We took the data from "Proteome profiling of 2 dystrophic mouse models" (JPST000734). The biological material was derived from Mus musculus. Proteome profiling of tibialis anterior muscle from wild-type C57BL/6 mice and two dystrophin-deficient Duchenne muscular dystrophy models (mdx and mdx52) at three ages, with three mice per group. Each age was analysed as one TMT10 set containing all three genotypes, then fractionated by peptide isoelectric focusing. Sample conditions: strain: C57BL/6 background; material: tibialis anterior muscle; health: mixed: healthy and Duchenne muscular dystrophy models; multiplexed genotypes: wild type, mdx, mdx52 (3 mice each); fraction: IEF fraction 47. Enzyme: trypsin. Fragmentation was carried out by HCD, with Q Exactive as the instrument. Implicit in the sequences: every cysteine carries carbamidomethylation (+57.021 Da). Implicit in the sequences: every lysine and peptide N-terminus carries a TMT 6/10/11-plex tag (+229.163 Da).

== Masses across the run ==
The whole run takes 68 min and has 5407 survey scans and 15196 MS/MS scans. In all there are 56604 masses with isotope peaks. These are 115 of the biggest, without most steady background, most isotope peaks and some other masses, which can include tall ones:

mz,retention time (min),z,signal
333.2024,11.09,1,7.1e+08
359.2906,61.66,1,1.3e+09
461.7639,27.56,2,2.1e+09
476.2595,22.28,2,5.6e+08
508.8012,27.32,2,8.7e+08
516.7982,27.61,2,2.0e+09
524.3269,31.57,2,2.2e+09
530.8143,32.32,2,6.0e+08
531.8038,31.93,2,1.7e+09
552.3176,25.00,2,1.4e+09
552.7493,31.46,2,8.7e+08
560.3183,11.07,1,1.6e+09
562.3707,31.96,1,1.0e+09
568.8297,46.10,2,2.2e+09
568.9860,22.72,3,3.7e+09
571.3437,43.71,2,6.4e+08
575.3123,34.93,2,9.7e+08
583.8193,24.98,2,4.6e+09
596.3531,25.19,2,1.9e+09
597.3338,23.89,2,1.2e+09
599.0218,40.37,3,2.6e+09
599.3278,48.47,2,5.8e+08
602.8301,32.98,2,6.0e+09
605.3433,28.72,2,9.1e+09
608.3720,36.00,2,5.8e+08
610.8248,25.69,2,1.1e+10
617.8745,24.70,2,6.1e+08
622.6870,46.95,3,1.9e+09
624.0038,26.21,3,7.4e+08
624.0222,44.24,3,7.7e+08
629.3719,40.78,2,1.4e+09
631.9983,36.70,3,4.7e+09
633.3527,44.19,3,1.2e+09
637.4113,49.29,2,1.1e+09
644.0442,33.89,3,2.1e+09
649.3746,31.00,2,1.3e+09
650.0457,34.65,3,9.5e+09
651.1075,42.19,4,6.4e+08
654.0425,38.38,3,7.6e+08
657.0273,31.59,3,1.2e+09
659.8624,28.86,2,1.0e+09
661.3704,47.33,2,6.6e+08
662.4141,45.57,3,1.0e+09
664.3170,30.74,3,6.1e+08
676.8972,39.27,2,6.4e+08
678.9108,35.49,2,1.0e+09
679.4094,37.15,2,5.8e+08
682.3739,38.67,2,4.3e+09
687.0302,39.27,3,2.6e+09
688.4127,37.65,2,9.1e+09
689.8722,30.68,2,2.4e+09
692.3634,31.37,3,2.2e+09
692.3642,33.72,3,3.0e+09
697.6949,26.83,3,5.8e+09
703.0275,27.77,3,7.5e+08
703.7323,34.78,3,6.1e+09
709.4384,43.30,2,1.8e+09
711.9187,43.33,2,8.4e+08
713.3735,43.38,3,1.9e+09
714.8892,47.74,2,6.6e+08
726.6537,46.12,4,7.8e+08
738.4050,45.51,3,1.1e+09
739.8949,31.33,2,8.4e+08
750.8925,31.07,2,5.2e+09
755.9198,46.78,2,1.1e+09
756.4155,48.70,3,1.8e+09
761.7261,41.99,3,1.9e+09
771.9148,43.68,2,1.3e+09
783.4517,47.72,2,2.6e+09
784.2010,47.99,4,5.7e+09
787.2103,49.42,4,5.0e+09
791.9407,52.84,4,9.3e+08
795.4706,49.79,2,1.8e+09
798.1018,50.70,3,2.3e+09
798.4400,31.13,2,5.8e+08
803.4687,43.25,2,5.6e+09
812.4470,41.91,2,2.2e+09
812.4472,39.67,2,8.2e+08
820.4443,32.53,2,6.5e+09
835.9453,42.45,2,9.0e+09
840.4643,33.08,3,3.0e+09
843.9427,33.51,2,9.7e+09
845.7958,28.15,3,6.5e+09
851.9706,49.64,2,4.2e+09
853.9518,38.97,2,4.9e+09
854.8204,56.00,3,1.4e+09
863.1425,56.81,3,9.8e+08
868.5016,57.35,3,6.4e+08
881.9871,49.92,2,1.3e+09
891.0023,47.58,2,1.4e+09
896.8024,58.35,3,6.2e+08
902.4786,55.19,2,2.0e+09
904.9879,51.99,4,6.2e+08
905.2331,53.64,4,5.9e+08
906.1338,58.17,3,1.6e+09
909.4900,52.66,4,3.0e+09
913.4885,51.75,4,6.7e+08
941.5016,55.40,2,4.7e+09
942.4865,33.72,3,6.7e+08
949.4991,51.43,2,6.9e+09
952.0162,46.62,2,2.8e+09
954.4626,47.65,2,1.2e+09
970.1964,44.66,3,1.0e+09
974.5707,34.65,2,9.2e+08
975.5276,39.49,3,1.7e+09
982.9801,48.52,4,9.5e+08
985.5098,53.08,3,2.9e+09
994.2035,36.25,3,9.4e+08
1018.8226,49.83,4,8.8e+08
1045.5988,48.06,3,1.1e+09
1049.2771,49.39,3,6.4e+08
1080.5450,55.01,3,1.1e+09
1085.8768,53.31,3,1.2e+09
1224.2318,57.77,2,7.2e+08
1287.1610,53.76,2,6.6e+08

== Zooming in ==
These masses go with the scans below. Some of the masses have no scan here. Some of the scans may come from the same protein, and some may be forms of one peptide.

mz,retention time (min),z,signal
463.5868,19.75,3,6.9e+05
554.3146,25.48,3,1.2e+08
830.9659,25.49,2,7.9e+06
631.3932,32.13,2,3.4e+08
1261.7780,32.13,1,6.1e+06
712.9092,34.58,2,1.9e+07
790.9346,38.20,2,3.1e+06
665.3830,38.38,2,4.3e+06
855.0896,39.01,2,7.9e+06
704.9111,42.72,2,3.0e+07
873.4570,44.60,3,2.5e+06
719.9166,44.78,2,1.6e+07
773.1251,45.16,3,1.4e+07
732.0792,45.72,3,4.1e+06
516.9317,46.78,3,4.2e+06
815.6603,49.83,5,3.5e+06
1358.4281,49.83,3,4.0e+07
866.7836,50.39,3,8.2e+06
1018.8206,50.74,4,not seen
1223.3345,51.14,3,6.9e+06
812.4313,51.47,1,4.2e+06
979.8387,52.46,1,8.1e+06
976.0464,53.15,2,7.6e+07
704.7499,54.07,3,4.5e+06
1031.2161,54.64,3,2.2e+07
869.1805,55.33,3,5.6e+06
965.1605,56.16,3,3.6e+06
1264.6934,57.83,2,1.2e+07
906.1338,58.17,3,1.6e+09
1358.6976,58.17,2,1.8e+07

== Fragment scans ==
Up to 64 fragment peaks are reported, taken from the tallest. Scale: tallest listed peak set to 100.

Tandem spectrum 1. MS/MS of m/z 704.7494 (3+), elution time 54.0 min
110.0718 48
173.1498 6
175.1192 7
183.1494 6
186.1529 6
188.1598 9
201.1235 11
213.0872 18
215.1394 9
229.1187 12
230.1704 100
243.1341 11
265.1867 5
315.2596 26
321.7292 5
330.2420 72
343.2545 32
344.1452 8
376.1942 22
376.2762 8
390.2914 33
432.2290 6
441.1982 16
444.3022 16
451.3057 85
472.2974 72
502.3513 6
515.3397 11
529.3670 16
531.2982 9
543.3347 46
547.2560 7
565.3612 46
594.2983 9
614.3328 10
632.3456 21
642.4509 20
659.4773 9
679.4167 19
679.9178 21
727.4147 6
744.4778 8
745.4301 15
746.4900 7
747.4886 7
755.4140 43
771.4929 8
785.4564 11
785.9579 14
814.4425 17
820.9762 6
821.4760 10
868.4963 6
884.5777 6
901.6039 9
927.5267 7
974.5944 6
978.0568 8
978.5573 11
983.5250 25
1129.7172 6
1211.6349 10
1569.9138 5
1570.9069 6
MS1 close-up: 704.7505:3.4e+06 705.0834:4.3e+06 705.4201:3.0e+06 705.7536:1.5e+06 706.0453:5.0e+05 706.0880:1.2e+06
Rank 1: LEAPDIDLDLELR(+14.02)K
Posterior probability: 90%
Lower-ranked matches: none
From: Titin (Ttn, A2ASS6)
Marked peaks: 201.1235 internal-DI-CO, 213.0872 internal-PD, 215.1394 internal-LE-CO, 229.1187 internal-DI, 230.1704 tag ion, 243.1341 internal-LE, 265.1867 y2-NH3++, 315.2596 a1, 321.7292 y3-NH3++, 330.2420 y3++, 343.2545 b1, 344.1452 internal-DID, 376.2762 y1, 441.1982 internal-PDID, 444.3022 a2, 451.3057 y5++, 472.2974 b2, 515.3397 a3, 529.3670 y2-NH3, 543.3347 b3, 565.3612 y7++, 642.4509 y3-NH3, 659.4773 y3, 679.4167 y9++, 679.9178 y9++ isotope, 727.4147 a5, 755.4140 b5, 771.4929 y4-NH3, 785.4564 y11++, 785.9579 y11++ isotope, 820.9762 y12++, 821.4760 y12++ isotope, 868.4963 b6, 884.5777 y5-NH3, 901.6039 y5, 983.5250 b7, 1129.7172 y7, 1211.6349 b9, 1569.9138 y11, 1570.9069 y11 isotope

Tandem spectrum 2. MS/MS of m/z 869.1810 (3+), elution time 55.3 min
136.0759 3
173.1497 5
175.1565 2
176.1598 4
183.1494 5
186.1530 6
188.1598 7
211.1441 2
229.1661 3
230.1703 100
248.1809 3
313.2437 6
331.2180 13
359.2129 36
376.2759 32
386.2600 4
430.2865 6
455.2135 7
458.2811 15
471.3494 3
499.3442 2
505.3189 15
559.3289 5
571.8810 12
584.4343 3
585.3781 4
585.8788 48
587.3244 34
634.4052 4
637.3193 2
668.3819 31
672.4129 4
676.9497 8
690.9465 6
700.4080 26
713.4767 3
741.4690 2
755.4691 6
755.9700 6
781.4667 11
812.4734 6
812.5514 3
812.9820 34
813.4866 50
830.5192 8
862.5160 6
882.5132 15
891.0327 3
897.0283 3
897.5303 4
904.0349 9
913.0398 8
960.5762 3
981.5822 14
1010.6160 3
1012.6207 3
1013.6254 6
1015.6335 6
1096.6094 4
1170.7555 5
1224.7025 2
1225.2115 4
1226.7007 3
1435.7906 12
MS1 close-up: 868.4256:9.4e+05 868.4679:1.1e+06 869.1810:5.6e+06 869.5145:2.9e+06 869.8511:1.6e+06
Rank 1: EVELLKPIEDVTIYEK
Posterior probability: 99%
Lower-ranked matches: none
From: Titin (Ttn, A2ASS6)
Marked peaks: 136.0759 imm. Y, 183.1494 internal-PI-CO, 211.1441 internal-PI, 230.1703 tag ion, 331.2180 a1, 359.2129 b1, 376.2759 y1, 430.2865 a2, 455.2135 internal-PIED, 458.2811 b2, 471.3494 internal-LK, 505.3189 y2, 559.3289 a3, 584.4343 internal-LLK, 585.8788 b6++, 587.3244 b3, 634.4052 b7++, 668.3819 y3, 672.4129 a4, 690.9465 b8++, 700.4080 b4, 713.4767 internal-ELLK, 755.4691 b9++, 755.9700 b9++ isotope, 781.4667 y4, 812.9820 b10++, 813.4866 b5, 862.5160 b11++, 882.5132 y5, 897.0283 y11++, 897.5303 y11++ isotope, 904.0349 b12-H2O++, 913.0398 b12++, 960.5762 b13-H2O++, 981.5822 y6, 1096.6094 y7, 1170.7555 b6, 1435.7906 y10

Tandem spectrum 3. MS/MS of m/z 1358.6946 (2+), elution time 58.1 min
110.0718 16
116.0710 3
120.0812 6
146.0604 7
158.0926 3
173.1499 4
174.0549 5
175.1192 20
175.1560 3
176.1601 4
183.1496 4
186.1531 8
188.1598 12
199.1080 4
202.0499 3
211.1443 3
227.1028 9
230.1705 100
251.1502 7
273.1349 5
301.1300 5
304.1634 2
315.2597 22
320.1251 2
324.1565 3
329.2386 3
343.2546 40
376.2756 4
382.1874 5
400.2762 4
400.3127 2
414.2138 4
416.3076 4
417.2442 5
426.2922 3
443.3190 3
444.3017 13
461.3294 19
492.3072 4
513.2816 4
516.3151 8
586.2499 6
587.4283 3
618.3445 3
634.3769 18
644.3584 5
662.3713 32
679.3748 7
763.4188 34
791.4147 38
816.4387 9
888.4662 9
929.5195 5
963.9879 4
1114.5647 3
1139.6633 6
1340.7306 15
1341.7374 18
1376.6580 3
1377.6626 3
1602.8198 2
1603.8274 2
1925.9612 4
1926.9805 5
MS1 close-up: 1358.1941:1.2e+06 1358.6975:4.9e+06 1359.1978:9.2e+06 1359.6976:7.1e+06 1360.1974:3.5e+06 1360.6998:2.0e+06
Rank 1: LTW(+31.99)EPPEFDGGSPILHYVLER
Posterior probability: 90%
Lower-ranked matches: none
From: Titin (Ttn, A2ASS6)
Marked peaks: 110.0718 imm. H, 120.0812 imm. F, 158.0926 y1-NH3, 175.1192 y1, 183.1496 internal-PI-CO, 199.1080 internal-EP-CO, 211.1443 internal-PI, 227.1028 internal-EP, 230.1705 tag ion, 251.1502 internal-LH, 273.1349 internal-HY-CO, 301.1300 internal-HY, 304.1634 y2, 315.2597 a1, 320.1251 internal-TW(+31.99), 324.1565 internal-EPP, 343.2546 b1, 414.2138 internal-LHY, 416.3076 a2, 417.2442 y3, 426.2922 b2-H2O, 444.3017 b2, 513.2816 internal-LHYV, 516.3151 y4, 586.2499 internal-PPEFD, 634.3769 a3, 644.3584 b3-H2O, 662.3713 b3, 679.3748 y5, 763.4188 a4, 791.4147 b4, 816.4387 y6, 888.4662 b5, 929.5195 y7, 1114.5647 b7, 1139.6633 y9, 1340.7306 y12, 1341.7374 y12 isotope, 1376.6580 b9, 1377.6626 b9 isotope, 1602.8198 y14, 1603.8274 y14 isotope, 1925.9612 y17, 1926.9805 y17 isotope

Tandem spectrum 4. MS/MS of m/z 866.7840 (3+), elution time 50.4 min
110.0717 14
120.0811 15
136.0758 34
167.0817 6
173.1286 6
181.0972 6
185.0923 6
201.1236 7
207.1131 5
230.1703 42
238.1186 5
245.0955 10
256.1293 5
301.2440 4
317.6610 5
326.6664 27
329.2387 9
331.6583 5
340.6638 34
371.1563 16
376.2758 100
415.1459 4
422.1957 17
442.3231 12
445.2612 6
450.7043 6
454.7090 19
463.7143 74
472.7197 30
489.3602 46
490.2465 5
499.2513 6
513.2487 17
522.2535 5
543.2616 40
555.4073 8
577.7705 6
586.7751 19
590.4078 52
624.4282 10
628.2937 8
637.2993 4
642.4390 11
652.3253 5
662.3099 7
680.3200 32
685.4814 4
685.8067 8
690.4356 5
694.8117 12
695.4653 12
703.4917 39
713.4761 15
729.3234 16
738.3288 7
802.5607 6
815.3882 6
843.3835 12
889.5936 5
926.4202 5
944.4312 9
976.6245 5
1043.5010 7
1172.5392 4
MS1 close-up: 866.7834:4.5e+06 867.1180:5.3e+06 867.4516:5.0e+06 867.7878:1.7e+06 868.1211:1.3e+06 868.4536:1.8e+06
Rank 1: TDD(-18.01)HYTVETDSFSSVLTIK
Posterior probability: 40%
Lower-ranked matches: TD(-18.01)DHYTVETDSFSSVLTIK, 40%; T(-18.01)DDHYTVETDSFSSVLTIK, 5%
The doubt is over which residue is modified.
From: Titin (Ttn, A2ASS6)
Marked peaks for the first candidate: 110.0717 imm. H, 120.0811 imm. F, 136.0758 imm. Y, 173.1286 internal-TV-CO, 201.1236 internal-TV, 230.1703 tag ion, 331.6583 b4-H2O++, 340.6638 b4++, 376.2758 y1, 422.1957 b5++, 463.7143 b6-H2O++, 472.7197 b6++, 489.3602 y2, 513.2487 b7-H2O++, 522.2535 b7++, 543.2616 b3, 577.7705 b8-H2O++, 586.7751 b8++, 590.4078 y3, 628.2937 b9-H2O++, 637.2993 b9++, 652.3253 a4, 662.3099 b4-H2O, 680.3200 b4, 685.4814 y4-H2O, 685.8067 b10-H2O++, 694.8117 b10++, 703.4917 y4, 729.3234 b11-H2O++, 738.3288 b11++, 802.5607 y5, 815.3882 a5, 843.3835 b5, 889.5936 y6, 926.4202 b6-H2O, 944.4312 b6, 976.6245 y7, 1043.5010 b7, 1172.5392 b8

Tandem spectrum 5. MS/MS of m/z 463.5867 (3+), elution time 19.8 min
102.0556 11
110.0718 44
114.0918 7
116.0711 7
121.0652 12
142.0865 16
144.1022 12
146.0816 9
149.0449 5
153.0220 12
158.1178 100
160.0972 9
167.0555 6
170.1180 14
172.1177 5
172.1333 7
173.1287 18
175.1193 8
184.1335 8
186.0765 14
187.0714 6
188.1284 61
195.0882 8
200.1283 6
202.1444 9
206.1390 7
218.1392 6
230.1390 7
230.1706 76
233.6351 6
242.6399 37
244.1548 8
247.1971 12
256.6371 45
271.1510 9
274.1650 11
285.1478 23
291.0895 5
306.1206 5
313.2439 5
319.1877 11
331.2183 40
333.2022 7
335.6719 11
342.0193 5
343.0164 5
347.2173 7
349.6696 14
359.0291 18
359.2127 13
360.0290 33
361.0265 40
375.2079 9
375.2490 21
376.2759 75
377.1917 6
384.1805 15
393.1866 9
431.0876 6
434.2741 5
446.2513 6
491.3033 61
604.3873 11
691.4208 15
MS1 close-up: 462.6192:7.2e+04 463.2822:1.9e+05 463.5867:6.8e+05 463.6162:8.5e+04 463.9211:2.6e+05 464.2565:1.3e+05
Rank 1: EH(+15.99)GESLDK
Posterior probability: 75%
Lower-ranked matches: none
From: Titin (Ttn, A2ASS6), if the peptide is right
Marked peaks: 102.0556 imm. E, 110.0718 imm. H, 230.1706 tag ion, 256.6371 b2++, 285.1478 b3++, 331.2183 a1, 349.6696 b4++, 359.2127 b1, 376.2759 y1, 384.1805 b5-H2O++, 393.1866 b5++, 491.3033 y2, 604.3873 y3, 691.4208 y4

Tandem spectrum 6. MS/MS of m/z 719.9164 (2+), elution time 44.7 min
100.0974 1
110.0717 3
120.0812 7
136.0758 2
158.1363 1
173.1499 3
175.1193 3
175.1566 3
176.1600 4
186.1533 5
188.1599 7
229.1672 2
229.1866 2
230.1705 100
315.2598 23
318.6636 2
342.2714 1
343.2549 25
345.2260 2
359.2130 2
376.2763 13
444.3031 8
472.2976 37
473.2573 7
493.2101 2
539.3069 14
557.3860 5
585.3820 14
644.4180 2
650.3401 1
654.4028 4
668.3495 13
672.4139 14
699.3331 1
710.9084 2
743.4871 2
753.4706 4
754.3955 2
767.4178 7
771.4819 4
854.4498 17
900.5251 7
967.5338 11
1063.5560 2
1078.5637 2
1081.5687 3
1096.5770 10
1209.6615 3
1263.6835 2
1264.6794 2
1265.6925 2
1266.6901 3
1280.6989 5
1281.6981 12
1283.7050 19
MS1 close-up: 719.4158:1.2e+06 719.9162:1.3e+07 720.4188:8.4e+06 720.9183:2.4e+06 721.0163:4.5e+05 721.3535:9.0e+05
Rank 1: IELSVEM(+31.99)K
Posterior probability: 90%
Lower-ranked matches: none
From: Titin (Ttn, A2ASS6)
Marked peaks: 230.1705 tag ion, 315.2598 a1, 343.2549 b1, 376.2763 y1, 444.3031 a2, 472.2976 b2, 539.3069 y2, 557.3860 a3, 585.3820 b3, 644.4180 a4, 650.3401 y3-H2O, 654.4028 b4-H2O, 668.3495 y3, 672.4139 b4, 710.9084 precursor-H2O++, 743.4871 a5, 753.4706 b5-H2O, 767.4178 y4, 771.4819 b5, 854.4498 y5, 900.5251 b6, 967.5338 y6, 1063.5560 b7, 1078.5637 y7-H2O, 1096.5770 y7

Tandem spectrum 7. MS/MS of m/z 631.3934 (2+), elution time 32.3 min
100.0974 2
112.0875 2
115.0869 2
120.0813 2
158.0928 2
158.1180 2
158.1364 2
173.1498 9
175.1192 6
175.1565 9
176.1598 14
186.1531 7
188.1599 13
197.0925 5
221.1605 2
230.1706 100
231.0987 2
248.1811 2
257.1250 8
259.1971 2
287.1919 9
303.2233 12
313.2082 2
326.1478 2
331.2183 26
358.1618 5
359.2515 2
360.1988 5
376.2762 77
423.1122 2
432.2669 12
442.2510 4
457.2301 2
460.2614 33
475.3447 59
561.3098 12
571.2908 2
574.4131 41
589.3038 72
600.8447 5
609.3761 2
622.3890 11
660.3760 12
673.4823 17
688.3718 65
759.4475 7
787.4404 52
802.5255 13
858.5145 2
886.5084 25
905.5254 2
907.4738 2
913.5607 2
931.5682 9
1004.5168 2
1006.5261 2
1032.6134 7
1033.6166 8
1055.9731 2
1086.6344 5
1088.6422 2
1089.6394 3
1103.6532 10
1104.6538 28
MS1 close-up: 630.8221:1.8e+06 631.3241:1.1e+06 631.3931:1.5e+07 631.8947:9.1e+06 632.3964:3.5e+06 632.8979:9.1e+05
Rank 1: TEEVVVK
Posterior probability: 99%
Lower-ranked matches: none
From: Titin (Ttn, A2ASS6)
Marked peaks: 230.1706 tag ion, 303.2233 a1, 331.2183 b1, 358.1618 internal-EEV, 359.2515 y1-NH3, 376.2762 y1, 432.2669 a2, 442.2510 b2-H2O, 457.2301 internal-EEVV, 460.2614 b2, 475.3447 y2, 561.3098 a3, 571.2908 b3-H2O, 574.4131 y3, 589.3038 b3, 622.3890 precursor-H2O++, 660.3760 a4, 673.4823 y4, 688.3718 b4, 759.4475 a5, 787.4404 b5, 802.5255 y5, 858.5145 a6, 886.5084 b6, 913.5607 y6-H2O, 931.5682 y6

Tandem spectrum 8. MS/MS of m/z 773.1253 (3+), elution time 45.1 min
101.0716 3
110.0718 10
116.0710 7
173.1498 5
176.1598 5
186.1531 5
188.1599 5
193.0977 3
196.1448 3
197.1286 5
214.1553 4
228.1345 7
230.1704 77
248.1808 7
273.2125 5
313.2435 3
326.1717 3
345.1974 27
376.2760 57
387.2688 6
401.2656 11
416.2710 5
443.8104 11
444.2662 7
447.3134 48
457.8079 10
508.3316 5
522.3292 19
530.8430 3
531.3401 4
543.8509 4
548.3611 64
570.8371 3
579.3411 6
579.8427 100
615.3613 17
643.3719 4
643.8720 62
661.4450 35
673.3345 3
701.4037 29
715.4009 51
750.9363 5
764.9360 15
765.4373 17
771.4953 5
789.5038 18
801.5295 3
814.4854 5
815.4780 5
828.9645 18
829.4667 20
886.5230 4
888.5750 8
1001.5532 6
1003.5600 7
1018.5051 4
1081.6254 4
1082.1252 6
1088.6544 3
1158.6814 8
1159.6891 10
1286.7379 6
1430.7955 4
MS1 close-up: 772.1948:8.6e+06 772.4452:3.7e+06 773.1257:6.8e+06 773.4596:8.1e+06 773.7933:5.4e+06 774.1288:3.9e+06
Rank 1: DVKLEDAGE(+14.02)VQLTAK
Posterior probability: 90%
Lower-ranked matches: none
From: Titin (Ttn, A2ASS6)
Marked peaks: 101.0716 imm. Q, 228.1345 internal-VQ, 230.1704 tag ion, 345.1974 b1, 376.2760 y1, 401.2656 b3++, 416.2710 a2, 444.2662 b2, 447.3134 y2, 457.8079 b4++, 522.3292 b5++, 531.3401 y3-NH3, 548.3611 y3, 570.8371 b6-H2O++, 579.8427 b6++, 615.3613 b7++, 643.8720 b8++, 661.4450 y4, 715.4009 b9++, 764.9360 b10++, 765.4373 b10++ isotope, 771.4953 y5-H2O, 789.5038 y5, 801.5295 b3, 828.9645 b11++, 829.4667 b11++ isotope, 888.5750 y6, 1088.6544 y8, 1158.6814 b6, 1159.6891 y9, 1286.7379 b8

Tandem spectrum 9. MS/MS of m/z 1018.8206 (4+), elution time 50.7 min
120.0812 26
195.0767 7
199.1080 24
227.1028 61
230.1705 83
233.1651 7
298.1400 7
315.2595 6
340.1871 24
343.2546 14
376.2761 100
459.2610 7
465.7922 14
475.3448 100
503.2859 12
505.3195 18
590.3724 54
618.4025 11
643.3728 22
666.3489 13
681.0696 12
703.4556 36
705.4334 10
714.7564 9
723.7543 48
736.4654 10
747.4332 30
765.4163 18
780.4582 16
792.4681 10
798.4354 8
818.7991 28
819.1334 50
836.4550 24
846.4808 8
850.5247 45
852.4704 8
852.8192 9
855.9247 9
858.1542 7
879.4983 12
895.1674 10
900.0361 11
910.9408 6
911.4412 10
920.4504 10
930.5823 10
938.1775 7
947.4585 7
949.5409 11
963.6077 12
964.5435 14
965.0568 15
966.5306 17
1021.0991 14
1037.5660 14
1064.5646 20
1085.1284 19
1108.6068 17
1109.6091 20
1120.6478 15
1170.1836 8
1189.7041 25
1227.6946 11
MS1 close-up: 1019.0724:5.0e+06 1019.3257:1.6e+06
Rank 1: QGASKPSKPTEEIQAVDTQEAPEIFLDVK
Posterior probability: 99%
Lower-ranked matches: none
From: Titin (Ttn, A2ASS6)
Marked peaks: 120.0812 imm. F, 199.1080 internal-PT, 227.1028 internal-PE, 230.1705 tag ion, 298.1400 internal-EAP, 340.1871 internal-PEI, 376.2761 y1, 465.7922 b5++, 475.3448 y2, 503.2859 internal-EIFL, 590.3724 y3, 643.3728 b12+++, 681.0696 b13+++, 703.4556 y4, 723.7543 b14+++, 736.4654 b8++, 747.4332 b15+++, 780.4582 b16+++, 818.7991 b17+++, 819.1334 b17+++ isotope, 850.5247 y5, 895.1674 b19+++, 900.0361 b11++, 930.5823 b5, 938.1775 b20+++, 963.6077 y6, 1021.0991 b13++, 1064.5646 y17-NH3++, 1085.1284 b14++, 1120.6478 b15++, 1170.1836 b16++, 1189.7041 y8, 1227.6946 b17++

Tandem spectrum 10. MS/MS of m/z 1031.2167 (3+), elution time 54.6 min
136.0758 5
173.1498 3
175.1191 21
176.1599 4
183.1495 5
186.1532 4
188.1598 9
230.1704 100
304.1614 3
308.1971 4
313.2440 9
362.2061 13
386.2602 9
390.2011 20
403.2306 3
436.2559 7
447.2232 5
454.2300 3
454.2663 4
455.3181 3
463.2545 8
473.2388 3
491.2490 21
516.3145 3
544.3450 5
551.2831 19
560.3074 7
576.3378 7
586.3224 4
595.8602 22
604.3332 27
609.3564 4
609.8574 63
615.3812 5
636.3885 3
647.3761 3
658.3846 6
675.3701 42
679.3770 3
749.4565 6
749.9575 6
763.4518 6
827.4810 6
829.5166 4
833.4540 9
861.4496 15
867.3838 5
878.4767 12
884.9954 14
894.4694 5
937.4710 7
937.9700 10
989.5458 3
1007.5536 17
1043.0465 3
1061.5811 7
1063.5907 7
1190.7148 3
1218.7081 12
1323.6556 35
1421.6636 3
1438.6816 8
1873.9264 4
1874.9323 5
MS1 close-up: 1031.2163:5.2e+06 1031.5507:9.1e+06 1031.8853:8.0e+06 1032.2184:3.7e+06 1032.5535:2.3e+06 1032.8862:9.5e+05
Rank 1: CTLAWKPPLQDGGSDITNYIVER
Posterior probability: 99%
Lower-ranked matches: none
From: Titin (Ttn, A2ASS6)
Marked peaks: 136.0758 imm. Y, 175.1191 y1, 230.1704 tag ion, 304.1614 y2, 308.1971 internal-PPL, 362.2061 a1, 390.2011 b1, 403.2306 y3, 436.2559 internal-PPLQ, 454.2300 internal-PLQD, 455.3181 internal-KP, 463.2545 a2, 473.2388 b2-H2O, 491.2490 b2, 516.3145 y4, 544.3450 internal-WK, 551.2831 internal-PPLQD, 576.3378 a3, 586.3224 b3-H2O, 604.3332 b3, 609.8574 b6++, 615.3812 internal-AWK, 647.3761 a4, 658.3846 b7++, 675.3701 b4, 679.3770 y5, 763.4518 b9++, 827.4810 b10++, 833.4540 a5, 861.4496 b5, 884.9954 b11++, 894.4694 y7, 937.4710 y17++, 937.9700 y17++ isotope, 989.5458 y8-H2O, 1007.5536 y8, 1043.0465 b15++, 1190.7148 a6, 1218.7081 b6, 1323.6556 y12, 1421.6636 y13-NH3, 1438.6816 y13, 1873.9264 y17, 1874.9323 y17 isotope

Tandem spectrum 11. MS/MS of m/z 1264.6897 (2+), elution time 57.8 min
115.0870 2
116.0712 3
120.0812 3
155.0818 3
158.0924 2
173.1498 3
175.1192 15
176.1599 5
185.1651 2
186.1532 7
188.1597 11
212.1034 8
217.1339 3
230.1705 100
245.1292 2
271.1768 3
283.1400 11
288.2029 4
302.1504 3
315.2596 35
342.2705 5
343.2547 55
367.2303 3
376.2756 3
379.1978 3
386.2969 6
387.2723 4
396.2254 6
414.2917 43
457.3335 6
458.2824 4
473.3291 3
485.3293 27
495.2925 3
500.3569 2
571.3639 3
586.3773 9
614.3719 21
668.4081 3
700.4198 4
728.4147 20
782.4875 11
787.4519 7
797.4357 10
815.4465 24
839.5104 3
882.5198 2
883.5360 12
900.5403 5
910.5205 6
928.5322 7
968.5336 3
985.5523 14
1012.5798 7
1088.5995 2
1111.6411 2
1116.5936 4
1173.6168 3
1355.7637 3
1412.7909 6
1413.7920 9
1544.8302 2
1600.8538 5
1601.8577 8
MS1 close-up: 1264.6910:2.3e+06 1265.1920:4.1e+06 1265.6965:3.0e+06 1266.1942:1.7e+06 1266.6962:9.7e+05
Rank 1: IAAENSIGMGPFVETPNALVIR
Posterior probability: 99%
Lower-ranked matches: none
From: Titin (Ttn, A2ASS6)
Marked peaks: 120.0812 imm. F, 155.0818 internal-GP, 158.0924 y1-NH3, 175.1192 y1, 212.1034 internal-PN, 217.1339 internal-PF-CO, 230.1705 tag ion, 245.1292 internal-PF, 271.1768 y2-NH3, 283.1400 internal-PNA, 288.2029 y2, 302.1504 internal-GPF, 315.2596 a1, 343.2547 b1, 386.2969 a2, 387.2723 y3, 396.2254 internal-PNAL, 414.2917 b2, 457.3335 a3, 485.3293 b3, 495.2925 internal-PNALV, 500.3569 y4, 586.3773 a4, 614.3719 b4, 668.4081 y6-NH3, 700.4198 a5, 728.4147 b5, 782.4875 y7, 787.4519 a6, 797.4357 b6-H2O, 815.4465 b6, 883.5360 y8, 900.5403 a7, 910.5205 b7-H2O, 928.5322 b7, 968.5336 b8-NH3, 985.5523 b8, 1012.5798 y9, 1088.5995 a9, 1111.6411 y10, 1116.5936 b9, 1173.6168 b10, 1355.7637 y12, 1412.7909 y13, 1413.7920 y13 isotope, 1600.8538 y15, 1601.8577 y15 isotope

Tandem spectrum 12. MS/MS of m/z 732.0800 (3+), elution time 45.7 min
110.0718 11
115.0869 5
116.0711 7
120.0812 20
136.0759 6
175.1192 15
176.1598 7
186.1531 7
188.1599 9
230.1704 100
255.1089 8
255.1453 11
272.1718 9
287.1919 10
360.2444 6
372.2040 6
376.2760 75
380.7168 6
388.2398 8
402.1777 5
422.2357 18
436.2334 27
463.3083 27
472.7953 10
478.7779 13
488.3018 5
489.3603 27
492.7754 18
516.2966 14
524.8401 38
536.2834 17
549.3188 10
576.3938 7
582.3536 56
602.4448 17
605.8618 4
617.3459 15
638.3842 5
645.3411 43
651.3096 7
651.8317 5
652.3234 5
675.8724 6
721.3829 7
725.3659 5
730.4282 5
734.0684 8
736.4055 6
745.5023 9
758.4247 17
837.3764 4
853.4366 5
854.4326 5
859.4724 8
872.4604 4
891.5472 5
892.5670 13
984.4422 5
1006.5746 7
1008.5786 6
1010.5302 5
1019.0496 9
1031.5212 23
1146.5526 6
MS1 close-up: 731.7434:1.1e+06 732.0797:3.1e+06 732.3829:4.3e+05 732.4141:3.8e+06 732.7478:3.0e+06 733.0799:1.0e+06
Rank 1: GTQEITGDDRFE(+14.02)LIK
Posterior probability: 90%
Lower-ranked matches: none
From: Titin (Ttn, A2ASS6)
Marked peaks: 120.0812 imm. F, 230.1704 tag ion, 287.1919 b1, 360.2444 a2, 376.2760 y1, 388.2398 b2, 488.3018 a3, 489.3603 y2, 516.2966 b3, 524.8401 y6++, 582.3536 y7++, 602.4448 y3, 617.3459 a4, 645.3411 b4, 651.8317 b10++, 725.3659 b11++, 730.4282 a5, 745.5023 y4, 758.4247 b5, 853.4366 b13++, 859.4724 b6, 892.5670 y5, 1031.5212 b8, 1146.5526 b9

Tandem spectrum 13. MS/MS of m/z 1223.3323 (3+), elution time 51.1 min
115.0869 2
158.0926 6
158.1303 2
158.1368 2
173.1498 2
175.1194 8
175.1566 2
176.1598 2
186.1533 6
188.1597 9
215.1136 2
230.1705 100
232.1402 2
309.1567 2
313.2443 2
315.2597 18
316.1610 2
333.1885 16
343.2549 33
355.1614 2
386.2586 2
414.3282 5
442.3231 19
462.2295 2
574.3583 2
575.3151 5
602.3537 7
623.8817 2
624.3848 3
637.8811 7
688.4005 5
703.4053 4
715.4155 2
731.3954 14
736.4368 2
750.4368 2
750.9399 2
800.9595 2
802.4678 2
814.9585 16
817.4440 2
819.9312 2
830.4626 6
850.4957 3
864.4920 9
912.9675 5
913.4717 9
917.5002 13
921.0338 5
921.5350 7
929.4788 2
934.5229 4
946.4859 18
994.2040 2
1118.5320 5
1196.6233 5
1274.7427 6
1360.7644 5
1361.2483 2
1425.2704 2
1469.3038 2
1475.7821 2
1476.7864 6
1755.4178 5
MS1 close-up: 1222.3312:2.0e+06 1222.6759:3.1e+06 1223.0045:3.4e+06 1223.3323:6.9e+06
Rank 1: LVCEVSKPGAEVIWYKGDEEIIETGR via the M+3 peak
Posterior probability: 90%
Lower-ranked matches: none
From: Titin (Ttn, A2ASS6)
Marked peaks: 158.0926 y1-NH3, 175.1194 y1, 215.1136 y2-NH3, 230.1705 tag ion, 232.1402 y2, 315.2597 a1, 316.1610 y3-NH3, 333.1885 y3, 343.2549 b1, 355.1614 internal-PGAE, 414.3282 a2, 442.3231 b2, 462.2295 y4, 574.3583 a3, 575.3151 y5, 602.3537 b3, 637.8811 b7++, 688.4005 y6, 703.4053 a4, 731.3954 b4, 750.4368 b10++, 750.9399 b10++ isotope, 802.4678 a5, 814.9585 b11++, 817.4440 y7, 819.9312 y12++, 830.4626 b5, 864.4920 b12++, 912.9675 y13++, 913.4717 y13++ isotope, 917.5002 b6, 921.0338 b13++, 921.5350 b13++ isotope, 946.4859 y8, 1118.5320 y10, 1475.7821 y11, 1476.7864 y11 isotope

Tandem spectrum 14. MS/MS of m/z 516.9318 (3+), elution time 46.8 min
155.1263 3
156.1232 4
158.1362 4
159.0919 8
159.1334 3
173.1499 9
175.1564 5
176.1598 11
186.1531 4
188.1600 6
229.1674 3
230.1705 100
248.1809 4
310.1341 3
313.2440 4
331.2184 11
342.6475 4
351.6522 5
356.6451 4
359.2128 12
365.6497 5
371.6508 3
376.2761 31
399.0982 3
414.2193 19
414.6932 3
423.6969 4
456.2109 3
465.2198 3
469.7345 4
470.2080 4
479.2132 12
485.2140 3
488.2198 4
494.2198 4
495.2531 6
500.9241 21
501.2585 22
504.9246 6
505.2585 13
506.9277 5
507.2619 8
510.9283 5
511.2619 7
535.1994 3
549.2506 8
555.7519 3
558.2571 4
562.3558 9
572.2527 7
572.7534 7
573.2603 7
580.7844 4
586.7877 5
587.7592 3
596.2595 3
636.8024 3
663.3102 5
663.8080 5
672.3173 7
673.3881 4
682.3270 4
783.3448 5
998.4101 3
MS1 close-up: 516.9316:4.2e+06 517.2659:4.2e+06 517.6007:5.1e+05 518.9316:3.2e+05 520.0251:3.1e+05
Rank 1: ESFEVQWK + a calcium ion in place of two protons (+37.947 Da) (site open)
Posterior probability: 25%
Lower-ranked matches: none
From: Titin (Ttn, A2ASS6), if the peptide is right
Marked peaks: 159.0919 imm. W, 230.1705 tag ion, 331.2184 a1, 359.2128 b1, 376.2761 y1, 469.7345 y5-H2O++, 510.9283 precursor-H2O+++, 511.2619 precursor-NH3+++, 562.3558 y2, 586.7877 y7-H2O++, 673.3881 y3-NH3

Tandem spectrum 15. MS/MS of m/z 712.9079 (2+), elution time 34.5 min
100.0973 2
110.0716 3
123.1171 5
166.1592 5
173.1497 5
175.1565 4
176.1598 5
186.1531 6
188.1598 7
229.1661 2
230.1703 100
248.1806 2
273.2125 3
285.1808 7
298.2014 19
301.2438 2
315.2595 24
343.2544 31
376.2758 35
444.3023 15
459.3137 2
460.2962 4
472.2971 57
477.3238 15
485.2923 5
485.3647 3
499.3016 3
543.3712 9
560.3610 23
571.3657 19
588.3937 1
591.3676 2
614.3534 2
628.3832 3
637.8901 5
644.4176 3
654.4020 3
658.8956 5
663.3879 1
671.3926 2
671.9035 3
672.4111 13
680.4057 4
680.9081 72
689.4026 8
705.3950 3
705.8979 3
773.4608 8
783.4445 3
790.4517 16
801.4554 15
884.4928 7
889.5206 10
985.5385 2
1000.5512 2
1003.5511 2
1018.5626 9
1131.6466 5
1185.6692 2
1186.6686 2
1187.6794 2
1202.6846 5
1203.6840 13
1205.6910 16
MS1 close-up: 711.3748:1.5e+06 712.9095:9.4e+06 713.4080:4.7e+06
Rank 1: LEVTEM(+15.99)TK
Posterior probability: 99%
Lower-ranked matches: none
From: Titin (Ttn, A2ASS6)
Marked peaks: 230.1703 tag ion, 315.2595 a1, 343.2544 b1, 376.2758 y1, 444.3023 a2, 459.3137 y2-H2O, 460.2962 y2-NH3, 472.2971 b2, 477.3238 y2, 543.3712 a3, 560.3610 y3-CH4SO, 571.3657 b3, 644.4176 a4, 654.4020 b4-H2O, 672.4111 b4, 680.9081 precursor-CH4SO++, 689.4026 y4-CH4SO, 773.4608 a5, 783.4445 b5-H2O, 790.4517 y5-CH4SO, 801.4554 b5, 884.4928 b6-CH4SO, 889.5206 y6-CH4SO, 985.5385 b7-CH4SO, 1018.5626 y7-CH4SO

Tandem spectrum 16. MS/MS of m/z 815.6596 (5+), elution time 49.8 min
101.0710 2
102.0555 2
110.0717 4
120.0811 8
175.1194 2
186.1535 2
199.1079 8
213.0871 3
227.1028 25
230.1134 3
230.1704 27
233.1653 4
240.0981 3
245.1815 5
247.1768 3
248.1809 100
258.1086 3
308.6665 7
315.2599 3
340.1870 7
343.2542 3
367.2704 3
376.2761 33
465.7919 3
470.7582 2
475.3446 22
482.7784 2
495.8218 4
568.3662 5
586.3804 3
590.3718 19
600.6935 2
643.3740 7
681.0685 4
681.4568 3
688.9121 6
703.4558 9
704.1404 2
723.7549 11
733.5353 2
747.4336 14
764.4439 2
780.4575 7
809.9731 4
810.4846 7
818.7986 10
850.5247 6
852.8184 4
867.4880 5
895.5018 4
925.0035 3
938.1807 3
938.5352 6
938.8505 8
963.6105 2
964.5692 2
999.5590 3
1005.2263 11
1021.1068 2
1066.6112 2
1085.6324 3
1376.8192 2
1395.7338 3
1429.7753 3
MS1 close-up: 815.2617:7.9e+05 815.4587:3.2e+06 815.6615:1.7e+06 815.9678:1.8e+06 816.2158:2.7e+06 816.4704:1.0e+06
Rank 1: QGASKPSKPTEEIQAVDTQEAPEIFLDVK via the M+2 peak
Posterior probability: 90%
Lower-ranked matches: none
From: Titin (Ttn, A2ASS6)
Marked peaks: 101.0710 imm. Q, 102.0555 imm. E, 120.0811 imm. F, 230.1704 tag ion, 340.1870 internal-PEI, 376.2761 y1, 465.7919 b5++, 475.3446 y2, 590.3718 y3, 643.3740 b12+++, 681.0685 b13+++, 703.4558 y4, 723.7549 b14+++, 747.4336 b15+++, 780.4575 b16+++, 818.7986 b17+++, 850.5247 y5, 938.1807 b20+++, 963.6105 y6, 1021.1068 b13++

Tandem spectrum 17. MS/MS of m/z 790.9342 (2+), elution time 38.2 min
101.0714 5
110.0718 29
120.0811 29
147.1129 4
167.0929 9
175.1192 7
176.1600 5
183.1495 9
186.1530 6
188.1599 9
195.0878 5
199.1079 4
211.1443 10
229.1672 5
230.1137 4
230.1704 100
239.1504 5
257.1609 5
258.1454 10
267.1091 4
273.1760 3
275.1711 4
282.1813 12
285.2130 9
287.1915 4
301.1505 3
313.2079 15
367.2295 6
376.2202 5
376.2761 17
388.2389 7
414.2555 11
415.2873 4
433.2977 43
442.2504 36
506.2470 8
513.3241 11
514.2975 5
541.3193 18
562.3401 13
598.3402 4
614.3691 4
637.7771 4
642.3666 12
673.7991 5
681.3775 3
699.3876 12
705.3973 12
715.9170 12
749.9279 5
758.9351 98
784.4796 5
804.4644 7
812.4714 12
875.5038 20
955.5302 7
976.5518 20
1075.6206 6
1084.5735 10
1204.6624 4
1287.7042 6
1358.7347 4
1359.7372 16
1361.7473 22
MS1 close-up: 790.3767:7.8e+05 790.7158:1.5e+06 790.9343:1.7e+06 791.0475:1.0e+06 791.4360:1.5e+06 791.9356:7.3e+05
Rank 1: M(+15.99)EVTGLE(+14.02)EGK
Posterior probability: 90%
Lower-ranked matches: none
From: Titin (Ttn, A2ASS6)
Marked peaks: 230.1704 tag ion, 376.2761 y1, 415.2873 y2-H2O, 433.2977 y2, 442.2504 b2-CH4SO, 506.2470 b2, 541.3193 b3-CH4SO, 562.3401 y3, 642.3666 b4-CH4SO, 699.3876 b5-CH4SO, 705.3973 y4, 758.9351 precursor-CH4SO++, 812.4714 b6-CH4SO, 875.5038 y6, 955.5302 b7-CH4SO, 976.5518 y7, 1075.6206 y8, 1084.5735 b8-CH4SO, 1204.6624 y9

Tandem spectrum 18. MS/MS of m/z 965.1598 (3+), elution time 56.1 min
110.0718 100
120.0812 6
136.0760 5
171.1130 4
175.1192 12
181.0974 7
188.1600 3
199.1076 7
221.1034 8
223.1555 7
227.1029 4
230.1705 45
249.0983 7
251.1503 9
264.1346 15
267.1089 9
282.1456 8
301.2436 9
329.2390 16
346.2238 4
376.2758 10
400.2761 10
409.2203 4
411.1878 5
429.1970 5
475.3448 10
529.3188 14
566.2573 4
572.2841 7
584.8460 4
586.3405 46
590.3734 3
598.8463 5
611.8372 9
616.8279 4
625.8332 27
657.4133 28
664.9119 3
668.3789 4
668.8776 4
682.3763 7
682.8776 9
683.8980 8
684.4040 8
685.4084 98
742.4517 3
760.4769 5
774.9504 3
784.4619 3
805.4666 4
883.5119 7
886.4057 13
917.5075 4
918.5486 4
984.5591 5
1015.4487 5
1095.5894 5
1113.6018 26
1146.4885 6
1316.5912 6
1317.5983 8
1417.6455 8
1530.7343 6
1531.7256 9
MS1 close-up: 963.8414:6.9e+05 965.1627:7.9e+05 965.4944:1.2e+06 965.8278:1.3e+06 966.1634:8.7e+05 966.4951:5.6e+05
Rank 1: VAEGVPTTEHLLTGLMEGQEYSFR
Posterior probability: 99%
Lower-ranked matches: none
From: Titin (Ttn, A2ASS6)
Marked peaks: 110.0718 imm. H, 120.0812 imm. F, 136.0760 imm. Y, 171.1130 internal-GL, 175.1192 y1, 181.0974 internal-PT-H2O, 199.1076 internal-PT, 223.1555 internal-HL-CO, 230.1705 tag ion, 249.0983 internal-EH-H2O, 251.1503 internal-HL, 267.1089 internal-EH, 301.2436 a1, 329.2390 b1, 400.2761 b2, 409.2203 y3, 429.1970 internal-PTTE, 529.3188 b3, 566.2573 internal-PTTEH, 572.2841 y4, 586.3405 b4, 616.8279 b10-H2O++, 625.8332 b10++, 657.4133 a5, 682.3763 b11++, 682.8776 b11++ isotope, 685.4084 b5, 883.5119 b7, 886.4057 y7, 984.5591 b8, 1015.4487 y8, 1095.5894 b9-H2O, 1113.6018 b9, 1146.4885 y9, 1316.5912 y11, 1317.5983 y11 isotope, 1417.6455 y12, 1530.7343 y13, 1531.7256 y13 isotope

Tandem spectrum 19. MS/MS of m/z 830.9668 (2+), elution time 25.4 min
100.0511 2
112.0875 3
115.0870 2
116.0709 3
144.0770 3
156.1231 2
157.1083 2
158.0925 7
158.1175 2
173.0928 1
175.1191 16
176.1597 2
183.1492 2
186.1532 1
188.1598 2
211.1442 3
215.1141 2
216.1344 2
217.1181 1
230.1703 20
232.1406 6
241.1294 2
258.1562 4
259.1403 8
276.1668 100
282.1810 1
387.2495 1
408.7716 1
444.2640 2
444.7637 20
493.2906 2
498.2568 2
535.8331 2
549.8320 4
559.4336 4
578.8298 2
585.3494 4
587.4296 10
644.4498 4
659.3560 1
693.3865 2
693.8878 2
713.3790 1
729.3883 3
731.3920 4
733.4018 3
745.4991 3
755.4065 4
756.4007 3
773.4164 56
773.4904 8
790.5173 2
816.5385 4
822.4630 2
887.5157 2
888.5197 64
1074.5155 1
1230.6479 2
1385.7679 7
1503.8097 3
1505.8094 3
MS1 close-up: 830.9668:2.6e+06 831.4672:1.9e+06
Rank 1: KGEDPLATDTR
Posterior probability: 99%
Lower-ranked matches: none
From: Titin (Ttn, A2ASS6)
Marked peaks: 112.0875 imm. R-NH3, 157.1083 y1-H2O, 158.0925 y1-NH3, 173.0928 internal-AT, 175.1191 y1, 183.1492 internal-PL-CO, 211.1442 internal-PL, 230.1703 tag ion, 258.1562 y2-H2O, 259.1403 y2-NH3, 276.1668 y2, 282.1810 internal-PLA, 493.2906 b5++, 498.2568 internal-PLATD, 549.8320 b6++, 559.4336 a1, 585.3494 b7++, 587.4296 b1, 644.4498 b2, 693.3865 b9++, 693.8878 b9++ isotope, 745.4991 a3, 755.4065 y7-H2O, 773.4164 y7, 773.4904 b3, 888.5197 b4, 1074.5155 y10, 1385.7679 b9

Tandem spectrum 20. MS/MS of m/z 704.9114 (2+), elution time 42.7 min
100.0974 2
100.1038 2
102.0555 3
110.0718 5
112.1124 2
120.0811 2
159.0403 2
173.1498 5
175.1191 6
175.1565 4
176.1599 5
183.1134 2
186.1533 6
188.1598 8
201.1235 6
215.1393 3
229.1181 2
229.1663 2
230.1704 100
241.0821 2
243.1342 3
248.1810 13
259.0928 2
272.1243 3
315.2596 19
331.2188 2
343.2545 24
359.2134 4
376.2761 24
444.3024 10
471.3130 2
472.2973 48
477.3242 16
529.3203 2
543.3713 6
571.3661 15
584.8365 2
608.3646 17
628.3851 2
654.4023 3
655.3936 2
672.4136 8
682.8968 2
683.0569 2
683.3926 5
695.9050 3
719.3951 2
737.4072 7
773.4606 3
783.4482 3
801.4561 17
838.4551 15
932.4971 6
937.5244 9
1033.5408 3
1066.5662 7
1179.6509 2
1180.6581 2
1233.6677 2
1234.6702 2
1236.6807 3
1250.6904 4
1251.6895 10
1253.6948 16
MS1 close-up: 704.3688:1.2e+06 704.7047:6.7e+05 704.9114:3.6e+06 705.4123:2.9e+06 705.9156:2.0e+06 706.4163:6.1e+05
Against scan 15, the neutral mass is about 15.99 Da lighter. Shared peaks include that scan's b1, b2, b3, b4, b5, y1 and y2.
Rank 1: LEVTEMTK
Posterior probability: 99%
Lower-ranked matches: none
From: Titin (Ttn, A2ASS6)
Marked peaks: 102.0555 imm. E, 183.1134 internal-VT-H2O, 201.1235 internal-VT, 229.1181 internal-EV, 230.1704 tag ion, 315.2596 a1, 343.2545 b1, 376.2761 y1, 444.3024 a2, 472.2973 b2, 477.3242 y2, 543.3713 a3, 571.3661 b3, 608.3646 y3, 654.4023 b4-H2O, 672.4136 b4, 695.9050 precursor-H2O++, 719.3951 y4-H2O, 737.4072 y4, 773.4606 a5, 783.4482 b5-H2O, 801.4561 b5, 838.4551 y5, 932.4971 b6, 937.5244 y6, 1033.5408 b7, 1066.5662 y7

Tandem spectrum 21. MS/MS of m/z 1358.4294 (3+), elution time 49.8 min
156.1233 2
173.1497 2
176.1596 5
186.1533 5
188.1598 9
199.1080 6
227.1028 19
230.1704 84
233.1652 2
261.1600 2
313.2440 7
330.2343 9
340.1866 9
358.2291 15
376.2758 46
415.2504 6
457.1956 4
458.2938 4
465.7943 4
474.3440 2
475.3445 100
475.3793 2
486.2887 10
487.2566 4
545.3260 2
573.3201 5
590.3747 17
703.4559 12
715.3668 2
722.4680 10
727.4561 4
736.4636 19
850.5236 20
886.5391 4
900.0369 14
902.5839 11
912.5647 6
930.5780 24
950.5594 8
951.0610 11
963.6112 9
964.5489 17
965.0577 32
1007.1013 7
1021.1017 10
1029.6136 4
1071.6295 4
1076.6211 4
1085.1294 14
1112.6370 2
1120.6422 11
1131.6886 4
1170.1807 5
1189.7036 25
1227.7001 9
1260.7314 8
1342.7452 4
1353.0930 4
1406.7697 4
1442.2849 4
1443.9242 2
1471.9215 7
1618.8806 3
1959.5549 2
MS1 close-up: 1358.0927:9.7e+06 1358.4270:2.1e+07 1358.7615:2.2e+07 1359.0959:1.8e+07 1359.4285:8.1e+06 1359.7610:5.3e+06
Rank 1: QGASKPSKPTEEIQAVDTQEAPEIFLDVK via the M+1 peak
Posterior probability: 99%
Lower-ranked matches: none
From: Titin (Ttn, A2ASS6)
Marked peaks: 199.1080 internal-PT, 227.1028 internal-PE, 230.1704 tag ion, 233.1652 internal-IF-CO, 261.1600 internal-IF, 330.2343 a1, 340.1866 internal-PEI, 358.2291 b1, 376.2758 y1, 415.2504 b2, 457.1956 internal-PTEE, 458.2938 a3, 465.7943 b5++, 475.3445 y2, 486.2887 b3, 487.2566 internal-PEIF, 545.3260 a4, 573.3201 b4, 590.3747 y3, 703.4559 y4, 715.3668 internal-PEIFLD, 727.4561 b8-H2O++, 736.4636 b8++, 850.5236 y5, 900.0369 b11++, 902.5839 a5, 912.5647 b5-H2O, 930.5780 b5, 963.6112 y6, 964.5489 b12++, 965.0577 b12++ isotope, 1021.1017 b13++, 1076.6211 b14-NH3++, 1085.1294 b14++, 1120.6422 b15++, 1170.1807 b16++, 1189.7036 y8, 1227.7001 b17++, 1260.7314 y9, 1406.7697 b20++, 1442.2849 b21++, 1443.9242 a8, 1471.9215 b8, 1618.8806 y12

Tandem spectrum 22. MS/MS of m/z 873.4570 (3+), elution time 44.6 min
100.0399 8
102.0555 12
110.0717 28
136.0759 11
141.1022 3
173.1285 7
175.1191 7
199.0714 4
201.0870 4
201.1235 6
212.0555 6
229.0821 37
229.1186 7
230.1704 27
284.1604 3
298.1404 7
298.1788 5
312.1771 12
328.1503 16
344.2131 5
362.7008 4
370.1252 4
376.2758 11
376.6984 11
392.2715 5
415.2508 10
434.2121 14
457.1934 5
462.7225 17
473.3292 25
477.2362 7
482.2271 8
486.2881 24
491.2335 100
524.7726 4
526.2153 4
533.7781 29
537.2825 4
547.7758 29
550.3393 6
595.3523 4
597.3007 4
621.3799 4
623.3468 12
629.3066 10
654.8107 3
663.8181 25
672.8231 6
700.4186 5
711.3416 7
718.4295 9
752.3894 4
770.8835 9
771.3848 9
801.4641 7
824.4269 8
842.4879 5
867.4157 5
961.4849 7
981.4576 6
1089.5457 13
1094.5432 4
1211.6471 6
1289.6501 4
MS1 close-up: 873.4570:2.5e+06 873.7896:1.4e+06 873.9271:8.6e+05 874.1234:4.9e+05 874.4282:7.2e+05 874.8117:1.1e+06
Rank 1: unidentified

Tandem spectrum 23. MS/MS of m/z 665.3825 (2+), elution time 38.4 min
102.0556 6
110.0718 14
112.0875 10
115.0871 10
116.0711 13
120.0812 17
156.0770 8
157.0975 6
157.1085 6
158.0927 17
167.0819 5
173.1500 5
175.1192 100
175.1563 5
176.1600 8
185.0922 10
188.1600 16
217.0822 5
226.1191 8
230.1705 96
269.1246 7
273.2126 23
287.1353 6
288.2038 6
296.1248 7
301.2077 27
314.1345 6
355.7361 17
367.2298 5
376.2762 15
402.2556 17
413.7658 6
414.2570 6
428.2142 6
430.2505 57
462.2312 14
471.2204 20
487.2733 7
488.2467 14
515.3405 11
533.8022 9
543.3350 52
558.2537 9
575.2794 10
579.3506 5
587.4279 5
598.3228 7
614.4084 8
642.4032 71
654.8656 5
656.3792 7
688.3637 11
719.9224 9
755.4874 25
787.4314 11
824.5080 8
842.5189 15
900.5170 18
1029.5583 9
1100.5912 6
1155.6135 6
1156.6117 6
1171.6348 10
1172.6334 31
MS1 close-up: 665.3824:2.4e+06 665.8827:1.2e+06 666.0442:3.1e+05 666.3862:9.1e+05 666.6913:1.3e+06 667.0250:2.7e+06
Rank 1: AELVISPSER
Posterior probability: 99%
Lower-ranked matches: none
From: Titin (Ttn, A2ASS6)
Marked peaks: 102.0556 imm. E, 112.0875 imm. R-NH3, 157.0975 internal-SP-CO, 157.1085 y1-H2O, 158.0927 y1-NH3, 167.0819 internal-SP-H2O, 175.1192 y1, 185.0922 internal-SP, 217.0822 internal-SE, 230.1705 tag ion, 273.2126 a1, 287.1353 y2-NH3, 296.1248 internal-PSE-H2O, 301.2077 b1, 314.1345 internal-PSE, 402.2556 a2, 430.2505 b2, 471.2204 y4-NH3, 488.2467 y4, 515.3405 a3, 543.3350 b3, 558.2537 y5-NH3, 575.2794 y5, 614.4084 a4, 642.4032 b4, 656.3792 precursor-H2O++, 688.3637 y6, 755.4874 b5, 787.4314 y7, 824.5080 b6-H2O, 842.5189 b6, 900.5170 y8, 1029.5583 y9

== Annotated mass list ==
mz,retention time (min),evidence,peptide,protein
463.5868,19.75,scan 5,EH(+15.99)GESLDK (uncertain),"Ttn, if the peptide is right"
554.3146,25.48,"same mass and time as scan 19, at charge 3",KGEDPLATDTR,Ttn
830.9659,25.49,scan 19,KGEDPLATDTR,Ttn
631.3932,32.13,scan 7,TEEVVVK,Ttn
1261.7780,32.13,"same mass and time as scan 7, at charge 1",TEEVVVK,Ttn
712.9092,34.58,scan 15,LEVTEM(+15.99)TK,Ttn
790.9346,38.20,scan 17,M(+15.99)EVTGLE(+14.02)EGK,Ttn
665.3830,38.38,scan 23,AELVISPSER,Ttn
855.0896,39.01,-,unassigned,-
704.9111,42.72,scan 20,LEVTEMTK,Ttn
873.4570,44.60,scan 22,unassigned,-
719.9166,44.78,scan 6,IELSVEM(+31.99)K,Ttn
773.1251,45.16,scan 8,DVKLEDAGE(+14.02)VQLTAK,Ttn
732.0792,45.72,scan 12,GTQEITGDDRFE(+14.02)LIK,Ttn
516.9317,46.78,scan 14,"ESFEVQWK plus a calcium ion in place of two protons (+37.947 Da), site not determined (only a guess)","Ttn, if the peptide is right"
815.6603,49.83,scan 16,QGASKPSKPTEEIQAVDTQEAPEIFLDVK via the M+2 peak,Ttn
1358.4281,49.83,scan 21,QGASKPSKPTEEIQAVDTQEAPEIFLDVK via the M+1 peak,Ttn
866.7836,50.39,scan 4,TDD(-18.01)HYTVETDSFSSVLTIK (site uncertain),Ttn
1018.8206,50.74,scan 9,QGASKPSKPTEEIQAVDTQEAPEIFLDVK,Ttn
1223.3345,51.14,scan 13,LVCEVSKPGAEVIWYKGDEEIIETGR via the M+3 peak,Ttn
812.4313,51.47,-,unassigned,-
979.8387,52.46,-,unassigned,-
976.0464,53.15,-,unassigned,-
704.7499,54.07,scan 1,LEAPDIDLDLELR(+14.02)K,Ttn
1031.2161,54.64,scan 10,CTLAWKPPLQDGGSDITNYIVER,Ttn
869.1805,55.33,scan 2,EVELLKPIEDVTIYEK,Ttn
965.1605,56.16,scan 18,VAEGVPTTEHLLTGLMEGQEYSFR,Ttn
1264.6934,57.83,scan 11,IAAENSIGMGPFVETPNALVIR,Ttn
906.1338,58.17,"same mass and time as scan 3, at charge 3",LTW(+31.99)EPPEFDGGSPILHYVLER,Ttn
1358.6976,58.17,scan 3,LTW(+31.99)EPPEFDGGSPILHYVLER,Ttn

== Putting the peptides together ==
- Scans 1, 2, 3, 4, 6, 7, 8, 9, 10, 11, 12, 13, 15, 16, 17, 18, 19, 20, 21 and 23: 17 peptides of Titin (Ttn, A2ASS6). These scans cover residues 13185-13200, 13664-13678, 14045-14059, 14271-14296, 15239-15248, 15435-15444, 15456-15484, 15822-15845, 16287-16307, 18479-18500, 19342-19360, 19978-19984, 20594-20601, 21084-21091, 21807-21817, 24443-24465 and 24726-24739 of its 35213 residues. Scans 5 and 14 may belong here too.